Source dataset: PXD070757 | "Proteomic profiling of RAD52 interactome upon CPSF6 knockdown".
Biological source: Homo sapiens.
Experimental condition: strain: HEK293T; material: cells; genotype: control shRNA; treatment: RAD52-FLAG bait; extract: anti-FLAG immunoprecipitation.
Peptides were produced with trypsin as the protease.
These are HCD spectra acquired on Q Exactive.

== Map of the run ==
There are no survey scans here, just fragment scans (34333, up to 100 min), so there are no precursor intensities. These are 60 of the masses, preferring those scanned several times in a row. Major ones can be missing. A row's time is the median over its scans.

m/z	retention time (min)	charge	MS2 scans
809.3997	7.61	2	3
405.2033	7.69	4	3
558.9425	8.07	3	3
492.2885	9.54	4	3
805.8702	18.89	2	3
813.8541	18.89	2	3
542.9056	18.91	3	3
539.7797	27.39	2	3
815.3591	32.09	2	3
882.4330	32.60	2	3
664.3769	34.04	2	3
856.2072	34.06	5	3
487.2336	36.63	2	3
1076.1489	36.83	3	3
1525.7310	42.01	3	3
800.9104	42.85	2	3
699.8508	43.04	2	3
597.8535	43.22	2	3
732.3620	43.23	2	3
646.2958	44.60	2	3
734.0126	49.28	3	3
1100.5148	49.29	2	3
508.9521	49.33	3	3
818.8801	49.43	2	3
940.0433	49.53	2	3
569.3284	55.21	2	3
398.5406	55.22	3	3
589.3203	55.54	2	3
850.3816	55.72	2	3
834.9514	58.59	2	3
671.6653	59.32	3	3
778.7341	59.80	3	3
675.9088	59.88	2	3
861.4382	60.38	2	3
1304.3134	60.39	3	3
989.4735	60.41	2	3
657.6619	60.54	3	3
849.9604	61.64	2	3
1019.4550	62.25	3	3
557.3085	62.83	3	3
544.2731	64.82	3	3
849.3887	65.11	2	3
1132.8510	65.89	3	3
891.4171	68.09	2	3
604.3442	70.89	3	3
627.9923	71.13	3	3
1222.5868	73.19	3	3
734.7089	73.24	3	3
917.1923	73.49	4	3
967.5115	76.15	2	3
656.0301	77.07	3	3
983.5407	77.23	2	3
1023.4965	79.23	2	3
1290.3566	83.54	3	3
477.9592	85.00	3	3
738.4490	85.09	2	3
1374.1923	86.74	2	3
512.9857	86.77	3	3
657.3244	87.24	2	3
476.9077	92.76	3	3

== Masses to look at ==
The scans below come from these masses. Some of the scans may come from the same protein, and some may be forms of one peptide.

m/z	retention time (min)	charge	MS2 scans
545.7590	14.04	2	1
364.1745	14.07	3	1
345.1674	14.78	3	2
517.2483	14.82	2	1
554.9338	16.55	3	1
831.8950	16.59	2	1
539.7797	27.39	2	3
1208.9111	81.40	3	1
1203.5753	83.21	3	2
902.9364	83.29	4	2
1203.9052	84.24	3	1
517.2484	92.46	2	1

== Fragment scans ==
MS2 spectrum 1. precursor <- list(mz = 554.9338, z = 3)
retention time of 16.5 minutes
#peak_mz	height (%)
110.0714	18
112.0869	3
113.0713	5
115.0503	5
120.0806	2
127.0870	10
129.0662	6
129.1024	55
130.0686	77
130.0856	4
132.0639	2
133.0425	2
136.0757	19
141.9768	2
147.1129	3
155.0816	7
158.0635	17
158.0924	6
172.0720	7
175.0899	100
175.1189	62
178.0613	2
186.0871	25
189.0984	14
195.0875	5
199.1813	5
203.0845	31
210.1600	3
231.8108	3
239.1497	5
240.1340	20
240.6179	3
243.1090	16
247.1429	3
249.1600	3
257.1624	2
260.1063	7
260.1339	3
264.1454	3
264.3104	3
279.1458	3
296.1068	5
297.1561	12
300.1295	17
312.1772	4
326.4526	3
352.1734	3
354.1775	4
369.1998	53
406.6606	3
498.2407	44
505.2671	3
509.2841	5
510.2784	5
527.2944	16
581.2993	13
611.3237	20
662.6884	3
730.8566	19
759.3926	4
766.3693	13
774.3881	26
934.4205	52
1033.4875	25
Assignment: MAGGGQKVC[Carbamidomethyl]YIEGHR
How sure: firm, 99%
Peaks accounted for:
  110.0714 H immonium
  112.0869 R-NH3 immonium
  115.0503 internal GG
  129.0662 internal AG
  133.0425 C(cam) immonium
  136.0757 Y immonium
  158.0924 y1-NH3
  172.0720 internal GGG
  175.0899 a2
  175.1189 y1
  186.0871 internal GQ
  195.0875 internal GH
  203.0845 b2
  240.6179 y4-H2O^2
  243.1090 internal GGQ
  257.1624 internal QK
  260.1063 b3
  300.1295 internal GGGQ
  312.1772 y2
  352.1734 y3-NH3
  369.1998 y3
  498.2407 y4
  581.2993 y9^2
  611.3237 y5
  730.8566 y13^2
  766.3693 y14^2
  774.3881 y6
  934.4205 y7
  1033.4875 y8

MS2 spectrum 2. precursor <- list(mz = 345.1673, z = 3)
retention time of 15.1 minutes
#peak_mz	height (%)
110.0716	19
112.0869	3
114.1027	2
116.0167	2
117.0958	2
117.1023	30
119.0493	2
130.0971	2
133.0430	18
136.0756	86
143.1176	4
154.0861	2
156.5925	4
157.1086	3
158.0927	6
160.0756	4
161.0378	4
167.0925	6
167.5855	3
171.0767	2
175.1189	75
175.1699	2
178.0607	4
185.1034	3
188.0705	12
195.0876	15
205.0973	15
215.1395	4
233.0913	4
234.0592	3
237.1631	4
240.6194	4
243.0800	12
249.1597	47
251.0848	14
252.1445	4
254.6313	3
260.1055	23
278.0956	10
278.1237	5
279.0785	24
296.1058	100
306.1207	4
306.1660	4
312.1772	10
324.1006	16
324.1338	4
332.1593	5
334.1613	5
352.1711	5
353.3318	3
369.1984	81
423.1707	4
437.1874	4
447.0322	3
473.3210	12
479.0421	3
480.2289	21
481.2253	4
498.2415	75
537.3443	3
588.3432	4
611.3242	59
Relative to scan 1, this peptide measures about 629.30 Da lighter. The peaks in common include that scan's y1, y2, y3, y4 and y5.
Assignment: VC[Carbamidomethyl]YIEGHR
How sure: firm, 99%
Peaks accounted for:
  110.0716 H immonium
  112.0869 R-NH3 immonium
  133.0430 C(cam) immonium
  136.0756 Y immonium
  156.5925 y2^2
  157.1086 y1-H2O
  158.0927 y1-NH3
  167.0925 internal GH-CO
  175.1189 y1
  185.1034 y3^2
  195.0876 internal GH
  240.6194 y4-H2O^2
  260.1055 b2
  296.1058 internal C[Carbamidomethyl]Y-CO
  306.1660 y5^2
  312.1772 y2
  324.1006 internal C[Carbamidomethyl]Y
  352.1711 y3-NH3
  369.1984 y3
  423.1707 b3
  437.1874 internal C[Carbamidomethyl]YI
  480.2289 y4-H2O
  498.2415 y4
  611.3242 y5

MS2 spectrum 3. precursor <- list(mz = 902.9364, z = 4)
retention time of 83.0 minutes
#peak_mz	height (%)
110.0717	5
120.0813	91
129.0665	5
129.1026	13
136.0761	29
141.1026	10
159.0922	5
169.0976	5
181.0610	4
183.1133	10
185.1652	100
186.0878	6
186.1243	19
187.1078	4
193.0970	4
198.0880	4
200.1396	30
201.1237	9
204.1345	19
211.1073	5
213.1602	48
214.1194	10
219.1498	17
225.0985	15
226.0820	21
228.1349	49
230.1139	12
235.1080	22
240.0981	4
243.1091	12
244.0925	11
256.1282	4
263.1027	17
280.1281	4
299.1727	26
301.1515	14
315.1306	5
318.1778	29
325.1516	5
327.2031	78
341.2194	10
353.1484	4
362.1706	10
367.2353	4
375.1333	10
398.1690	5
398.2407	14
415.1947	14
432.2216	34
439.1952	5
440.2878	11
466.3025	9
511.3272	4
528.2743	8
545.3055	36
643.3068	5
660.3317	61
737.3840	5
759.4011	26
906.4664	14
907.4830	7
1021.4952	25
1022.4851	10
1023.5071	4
Assignment: VINLANEMFGYNGWAHSITQQNVDFVDLNNGK
How sure: good, 90%
Peaks accounted for:
  110.0717 H immonium
  120.0813 F immonium
  129.1026 y1-H2O
  136.0761 Y immonium
  159.0922 W immonium
  183.1133 internal SI-H2O
  185.1652 a2
  186.0878 internal AN
  186.1243 y2-H2O
  187.1078 y2-NH3
  200.1396 internal IN-CO
  201.1237 internal SI
  204.1345 y2
  213.1602 b2
  214.1194 internal NV
  225.0985 internal HS
  226.0820 internal NE-H2O
  228.1349 internal IN
  230.1139 internal TQ
  235.1080 internal DF-CO
  243.1091 internal QN
  244.0925 internal NE
  263.1027 internal DF
  299.1727 internal NLA
  301.1515 y3-NH3
  315.1306 internal ANE
  318.1778 y3
  327.2031 b3
  341.2194 internal INL
  362.1706 internal VDF
  375.1333 internal NEM
  415.1947 y4-NH3
  432.2216 y4
  440.2878 b4
  511.3272 b5
  528.2743 y5-NH3
  545.3055 y5
  643.3068 y6-NH3
  660.3317 y6
  737.3840 b7-NH3
  759.4011 y7
  906.4664 y8
  1021.4952 y9

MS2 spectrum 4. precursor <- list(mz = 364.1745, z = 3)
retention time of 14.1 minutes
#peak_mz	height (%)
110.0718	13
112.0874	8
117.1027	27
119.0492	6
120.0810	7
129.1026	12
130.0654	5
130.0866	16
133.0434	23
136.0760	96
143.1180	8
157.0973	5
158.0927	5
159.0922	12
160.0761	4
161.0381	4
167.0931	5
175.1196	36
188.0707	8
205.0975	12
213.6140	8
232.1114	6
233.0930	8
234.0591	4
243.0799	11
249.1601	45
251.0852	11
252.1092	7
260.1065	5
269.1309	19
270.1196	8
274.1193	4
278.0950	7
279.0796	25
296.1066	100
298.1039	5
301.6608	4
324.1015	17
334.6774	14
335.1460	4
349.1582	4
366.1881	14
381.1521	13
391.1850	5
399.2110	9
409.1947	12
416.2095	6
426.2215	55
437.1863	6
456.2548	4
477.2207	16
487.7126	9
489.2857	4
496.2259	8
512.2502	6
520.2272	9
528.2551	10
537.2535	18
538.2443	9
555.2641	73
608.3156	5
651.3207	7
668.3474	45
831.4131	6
Compared with scan 2, the neutral mass is about 57.02 Da heavier. Shared peaks include scan 2's b2 and y1. Shifted by that mass, divided by the ion's charge: scan 2's y3 to 426.2215, y3^2 to 213.6140, y4 to 555.2641, y5 to 668.3474, y5^2 to 334.6774.
Assignment: VC[Carbamidomethyl]YIEGH[Carbamidomethyl]R
How sure: fair, 75%
Next best: anything else (speculative, 25%)
Peaks accounted for:
  110.0718 H immonium
  112.0874 R-NH3 immonium
  133.0434 C(cam) immonium
  136.0760 Y immonium
  158.0927 y1-NH3
  175.1196 y1
  213.6140 y3^2
  232.1114 a2
  252.1092 internal GH[Carbamidomethyl]
  260.1065 b2
  269.1309 y4-H2O^2
  296.1066 internal C[Carbamidomethyl]Y-CO
  324.1015 internal C[Carbamidomethyl]Y
  334.6774 y5^2
  381.1521 internal EGH[Carbamidomethyl]
  409.1947 y3-NH3
  416.2095 y6^2
  426.2215 y3
  437.1863 internal C[Carbamidomethyl]YI
  487.7126 y7-NH3^2
  496.2259 y7^2
  537.2535 y4-H2O
  555.2641 y4
  651.3207 y5-NH3
  668.3474 y5
  831.4131 y6

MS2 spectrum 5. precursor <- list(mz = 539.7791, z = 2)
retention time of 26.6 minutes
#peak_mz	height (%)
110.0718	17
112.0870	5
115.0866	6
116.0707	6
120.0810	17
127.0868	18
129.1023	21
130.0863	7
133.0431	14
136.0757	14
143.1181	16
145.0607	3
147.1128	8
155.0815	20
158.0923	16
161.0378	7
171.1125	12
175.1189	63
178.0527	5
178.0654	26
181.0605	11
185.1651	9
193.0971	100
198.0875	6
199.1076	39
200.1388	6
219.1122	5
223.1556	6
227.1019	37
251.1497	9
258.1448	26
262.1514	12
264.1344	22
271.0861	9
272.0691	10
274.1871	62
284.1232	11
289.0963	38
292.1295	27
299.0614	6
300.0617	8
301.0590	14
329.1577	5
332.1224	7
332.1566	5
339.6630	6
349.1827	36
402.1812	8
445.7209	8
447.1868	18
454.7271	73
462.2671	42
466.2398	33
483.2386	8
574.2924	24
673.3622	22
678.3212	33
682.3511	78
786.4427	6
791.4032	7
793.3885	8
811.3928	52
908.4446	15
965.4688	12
Assignment: none found

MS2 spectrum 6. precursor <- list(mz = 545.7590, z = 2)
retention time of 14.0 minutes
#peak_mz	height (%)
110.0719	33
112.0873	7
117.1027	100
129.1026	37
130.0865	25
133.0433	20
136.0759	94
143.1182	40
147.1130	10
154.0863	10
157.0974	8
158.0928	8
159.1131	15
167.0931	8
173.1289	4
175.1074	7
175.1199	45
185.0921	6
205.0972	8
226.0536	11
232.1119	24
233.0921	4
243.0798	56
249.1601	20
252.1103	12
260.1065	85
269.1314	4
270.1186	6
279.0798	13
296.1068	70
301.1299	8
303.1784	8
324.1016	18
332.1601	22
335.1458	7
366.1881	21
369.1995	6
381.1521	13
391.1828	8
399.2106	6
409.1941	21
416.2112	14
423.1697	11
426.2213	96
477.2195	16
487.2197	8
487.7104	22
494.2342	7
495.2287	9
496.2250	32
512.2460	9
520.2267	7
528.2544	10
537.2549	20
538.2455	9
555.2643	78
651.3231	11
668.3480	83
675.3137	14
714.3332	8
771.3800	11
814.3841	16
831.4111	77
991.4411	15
Compared with scan 2, this peptide measures about 57.02 Da heavier. The peaks in common include that scan's b2, b3 and y1. Shifted by that mass: scan 2's y2 to 369.1995, y3 to 426.2213, y4 to 555.2643, y5 to 668.3480.
Assignment: VC[Carbamidomethyl]YIEGH[Carbamidomethyl]R
How sure: fair, 75%
Next best: anything else (speculative, 25%)
Peaks accounted for:
  110.0719 H immonium
  112.0873 R-NH3 immonium
  133.0433 C(cam) immonium
  136.0759 Y immonium
  158.0928 y1-NH3
  175.1199 y1
  232.1119 a2
  252.1103 internal GH[Carbamidomethyl]
  260.1065 b2
  269.1314 y4-H2O^2
  296.1068 internal C[Carbamidomethyl]Y-CO
  324.1016 internal C[Carbamidomethyl]Y
  369.1995 y2
  381.1521 internal EGH[Carbamidomethyl]
  409.1941 y3-NH3
  416.2112 y6^2
  423.1697 b3
  426.2213 y3
  487.2197 y7-H2O^2
  487.7104 y7-NH3^2
  494.2342 internal IEGH[Carbamidomethyl]
  496.2250 y7^2
  537.2549 y4-H2O
  555.2643 y4
  651.3231 y5-NH3
  668.3480 y5
  814.3841 y6-NH3
  831.4111 y6
  991.4411 y7

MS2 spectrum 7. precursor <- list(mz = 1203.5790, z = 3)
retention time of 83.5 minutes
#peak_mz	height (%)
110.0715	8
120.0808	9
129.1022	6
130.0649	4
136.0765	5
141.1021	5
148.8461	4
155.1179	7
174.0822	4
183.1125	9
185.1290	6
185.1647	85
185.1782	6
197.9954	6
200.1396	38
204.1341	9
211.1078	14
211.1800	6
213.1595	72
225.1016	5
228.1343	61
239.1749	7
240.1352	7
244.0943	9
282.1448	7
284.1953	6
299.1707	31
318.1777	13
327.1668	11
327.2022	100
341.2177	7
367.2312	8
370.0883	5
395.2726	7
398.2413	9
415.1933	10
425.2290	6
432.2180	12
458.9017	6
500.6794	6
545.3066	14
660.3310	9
Same neutral mass as scan 3, at another charge. Recurring here: that scan's b2, b3, y2, y3, y4, y5 and y6.
Assignment: VINLANEMFGYNGWAHSITQQNVDFVDLNNGK
How sure: tentative, 60%
Next best: anything else (tentative, 40%)
Peaks accounted for:
  110.0715 H immonium
  120.0808 F immonium
  129.1022 y1-H2O
  136.0765 Y immonium
  185.1290 internal LA
  185.1647 a2
  200.1396 internal IN-CO
  204.1341 y2
  213.1595 b2
  228.1343 internal IN
  244.0943 internal NE
  299.1707 internal NLA
  318.1777 y3
  327.2022 b3
  341.2177 internal INL
  415.1933 y4-NH3
  432.2180 y4
  545.3066 y5
  660.3310 y6

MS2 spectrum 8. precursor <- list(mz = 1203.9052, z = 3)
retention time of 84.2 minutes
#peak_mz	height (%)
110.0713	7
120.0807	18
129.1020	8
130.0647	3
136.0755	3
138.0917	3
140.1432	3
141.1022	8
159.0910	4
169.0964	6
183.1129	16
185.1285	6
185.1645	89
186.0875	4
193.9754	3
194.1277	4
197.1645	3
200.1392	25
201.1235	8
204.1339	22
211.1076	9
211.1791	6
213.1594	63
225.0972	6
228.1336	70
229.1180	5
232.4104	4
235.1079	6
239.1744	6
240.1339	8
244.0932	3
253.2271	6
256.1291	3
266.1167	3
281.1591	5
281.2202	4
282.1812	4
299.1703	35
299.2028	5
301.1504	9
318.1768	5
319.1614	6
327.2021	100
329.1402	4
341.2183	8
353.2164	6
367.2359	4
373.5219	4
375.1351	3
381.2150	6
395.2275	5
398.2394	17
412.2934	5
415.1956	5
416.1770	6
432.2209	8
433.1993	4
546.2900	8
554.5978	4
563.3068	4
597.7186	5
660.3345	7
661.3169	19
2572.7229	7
Assignment: VINLANEMFGYNGWAHSITQQNVDFVDLNN[Deamidated]GK
How sure: tentative, 45%
Next best: VINLANEMFGYNGWAHSITQQNVDFVDLN[Deamidated]NGK (speculative, 5%); anything else (tentative, 50%)
Fragments explained for the first candidate:
  110.0713 H immonium
  120.0807 F immonium
  129.1020 y1-H2O
  136.0755 Y immonium
  159.0910 W immonium
  183.1129 internal SI-H2O
  185.1285 internal LA
  185.1645 a2
  186.0875 internal AN
  200.1392 internal IN-CO
  201.1235 internal SI
  204.1339 y2
  213.1594 b2
  225.0972 internal HS
  228.1336 internal IN
  229.1180 internal DL
  244.0932 internal NE
  299.1703 internal NLA
  299.2028 a3
  301.1504 y3-H2O
  319.1614 y3
  327.2021 b3
  341.2183 internal INL
  375.1351 internal NEM
  415.1956 y4-H2O
  416.1770 y4-NH3
  433.1993 y4
  546.2900 y5
  661.3169 y6

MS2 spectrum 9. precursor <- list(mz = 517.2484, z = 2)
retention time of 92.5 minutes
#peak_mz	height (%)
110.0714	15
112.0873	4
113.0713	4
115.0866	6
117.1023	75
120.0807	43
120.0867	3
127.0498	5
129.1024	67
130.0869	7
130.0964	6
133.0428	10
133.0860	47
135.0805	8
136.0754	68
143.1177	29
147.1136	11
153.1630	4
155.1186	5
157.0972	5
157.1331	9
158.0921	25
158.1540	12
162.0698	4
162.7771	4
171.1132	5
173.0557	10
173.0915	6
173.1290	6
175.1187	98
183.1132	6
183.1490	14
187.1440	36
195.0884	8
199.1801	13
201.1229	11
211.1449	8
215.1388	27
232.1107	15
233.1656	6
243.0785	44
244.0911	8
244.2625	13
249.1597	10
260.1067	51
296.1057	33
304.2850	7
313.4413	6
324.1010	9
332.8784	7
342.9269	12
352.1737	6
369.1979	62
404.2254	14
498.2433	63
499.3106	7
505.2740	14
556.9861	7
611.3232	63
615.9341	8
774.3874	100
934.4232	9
Same neutral mass as scan 2, in a different charge state, but 77 min later. Recurring here: scan 2's b2, y1, y3, y4 and y5.
Assignment: VC[Carbamidomethyl]YIEGHR
How sure: firm, 99%
Peaks accounted for:
  110.0714 H immonium
  112.0873 R-NH3 immonium
  133.0428 C(cam) immonium
  136.0754 Y immonium
  158.0921 y1-NH3
  175.1187 y1
  195.0884 internal GH
  232.1107 a2
  260.1067 b2
  296.1057 internal C[Carbamidomethyl]Y-CO
  324.1010 internal C[Carbamidomethyl]Y
  352.1737 y3-NH3
  369.1979 y3
  498.2433 y4
  611.3232 y5
  774.3874 y6
  934.4232 y7

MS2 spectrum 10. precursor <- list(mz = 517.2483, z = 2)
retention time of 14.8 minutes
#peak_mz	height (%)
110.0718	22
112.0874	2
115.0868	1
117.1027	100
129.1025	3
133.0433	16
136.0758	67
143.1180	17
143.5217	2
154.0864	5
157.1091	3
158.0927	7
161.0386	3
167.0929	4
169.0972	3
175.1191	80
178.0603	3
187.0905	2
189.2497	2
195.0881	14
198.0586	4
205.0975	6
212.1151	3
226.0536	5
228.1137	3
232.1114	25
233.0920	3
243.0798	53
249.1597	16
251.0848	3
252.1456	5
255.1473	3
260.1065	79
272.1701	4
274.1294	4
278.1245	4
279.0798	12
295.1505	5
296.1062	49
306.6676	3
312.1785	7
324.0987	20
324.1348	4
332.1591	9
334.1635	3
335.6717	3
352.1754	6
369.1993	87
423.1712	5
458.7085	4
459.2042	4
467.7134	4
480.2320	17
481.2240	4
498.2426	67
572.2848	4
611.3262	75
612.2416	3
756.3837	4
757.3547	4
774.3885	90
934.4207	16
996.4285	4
Same precursor as scan 9, but 78 min earlier. The peaks in common include scan 9's b2, y1, y3, y4, y5, y6 and y7.
Assignment: VC[Carbamidomethyl]YIEGHR
How sure: firm, 99%
Peaks accounted for:
  110.0718 H immonium
  112.0874 R-NH3 immonium
  133.0433 C(cam) immonium
  136.0758 Y immonium
  157.1091 y1-H2O
  158.0927 y1-NH3
  167.0929 internal GH-CO
  175.1191 y1
  195.0881 internal GH
  232.1114 a2
  260.1065 b2
  295.1505 y2-NH3
  296.1062 internal C[Carbamidomethyl]Y-CO
  312.1785 y2
  324.0987 internal C[Carbamidomethyl]Y
  352.1754 y3-NH3
  369.1993 y3
  423.1712 b3
  458.7085 y7-H2O^2
  459.2042 y7-NH3^2
  467.7134 y7^2
  480.2320 y4-H2O
  498.2426 y4
  611.3262 y5
  756.3837 y6-H2O
  774.3885 y6
  934.4207 y7

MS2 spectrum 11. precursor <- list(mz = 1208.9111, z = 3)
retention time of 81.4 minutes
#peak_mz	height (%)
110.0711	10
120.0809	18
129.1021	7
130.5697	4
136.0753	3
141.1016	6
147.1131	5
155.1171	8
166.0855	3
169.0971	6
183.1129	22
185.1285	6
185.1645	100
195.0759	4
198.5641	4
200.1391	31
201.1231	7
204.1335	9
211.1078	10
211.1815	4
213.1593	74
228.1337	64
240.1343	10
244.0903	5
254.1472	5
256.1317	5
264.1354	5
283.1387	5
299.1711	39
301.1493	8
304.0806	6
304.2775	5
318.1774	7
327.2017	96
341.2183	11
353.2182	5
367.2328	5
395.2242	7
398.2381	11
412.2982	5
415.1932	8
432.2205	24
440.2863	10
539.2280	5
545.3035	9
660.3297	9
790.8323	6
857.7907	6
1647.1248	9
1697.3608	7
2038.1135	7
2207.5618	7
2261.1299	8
Against scan 3, this peptide measures about 15.99 Da heavier. Recurring here: that scan's b2, b3, b4, y2, y3, y4, y5 and y6.
Assignment: VINLANEM[Oxidation]FGYNGWAHSITQQNVDFVDLNNGK
How sure: good, 90%
Peaks accounted for:
  110.0711 H immonium
  120.0809 F immonium
  129.1021 y1-H2O
  136.0753 Y immonium
  147.1131 y1
  183.1129 internal SI-H2O
  185.1285 internal LA
  185.1645 a2
  200.1391 internal IN-CO
  201.1231 internal SI
  204.1335 y2
  213.1593 b2
  228.1337 internal IN
  244.0903 internal NE
  299.1711 internal NLA
  301.1493 y3-NH3
  318.1774 y3
  327.2017 b3
  341.2183 internal INL
  415.1932 y4-NH3
  432.2205 y4
  440.2863 b4
  545.3035 y5
  660.3297 y6

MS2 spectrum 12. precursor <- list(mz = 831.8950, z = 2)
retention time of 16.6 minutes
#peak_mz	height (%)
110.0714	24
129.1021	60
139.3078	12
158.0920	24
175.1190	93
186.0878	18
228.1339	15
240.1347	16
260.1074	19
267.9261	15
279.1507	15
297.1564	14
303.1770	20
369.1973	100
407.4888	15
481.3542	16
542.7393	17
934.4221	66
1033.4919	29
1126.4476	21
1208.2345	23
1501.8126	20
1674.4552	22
Same neutral mass as scan 1, at another charge and at about the same time. The peaks in common include scan 1's b3, y1, y3, y7 and y8.
Assignment: MAGGGQKVC[Carbamidomethyl]YIEGHR
How sure: good, 90%
Peaks accounted for:
  110.0714 H immonium
  158.0920 y1-NH3
  175.1190 y1
  186.0878 internal GQ
  260.1074 b3
  369.1973 y3
  934.4221 y7
  1033.4919 y8

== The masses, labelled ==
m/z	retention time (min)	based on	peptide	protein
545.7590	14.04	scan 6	VC[Carbamidomethyl]YIEGH[Carbamidomethyl]R (uncertain)	RAD52, if the peptide is right
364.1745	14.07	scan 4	VC[Carbamidomethyl]YIEGH[Carbamidomethyl]R (uncertain)	RAD52, if the peptide is right
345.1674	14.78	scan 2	VC[Carbamidomethyl]YIEGHR	RAD52
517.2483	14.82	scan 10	VC[Carbamidomethyl]YIEGHR	RAD52
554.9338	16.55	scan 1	MAGGGQKVC[Carbamidomethyl]YIEGHR	RAD52
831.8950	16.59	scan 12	MAGGGQKVC[Carbamidomethyl]YIEGHR	RAD52
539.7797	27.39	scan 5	no label	-
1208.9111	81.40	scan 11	VINLANEM[Oxidation]FGYNGWAHSITQQNVDFVDLNNGK	RAD52
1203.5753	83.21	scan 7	VINLANEMFGYNGWAHSITQQNVDFVDLNNGK (uncertain)	RAD52, if the peptide is right
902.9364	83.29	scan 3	VINLANEMFGYNGWAHSITQQNVDFVDLNNGK	RAD52
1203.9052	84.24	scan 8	VINLANEMFGYNGWAHSITQQNVDFVDLNN[Deamidated]GK (only a guess)	RAD52, if the peptide is right
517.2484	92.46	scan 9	VC[Carbamidomethyl]YIEGHR	RAD52

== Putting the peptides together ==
- Scans 1, 2, 3, 9, 10, 11 and 12: 3 peptides of DNA repair protein RAD52 homolog (RAD52, P43351). These scans cover residues 56-102 of its 418 residues. Scans 4, 6, 7 and 8 may belong here too.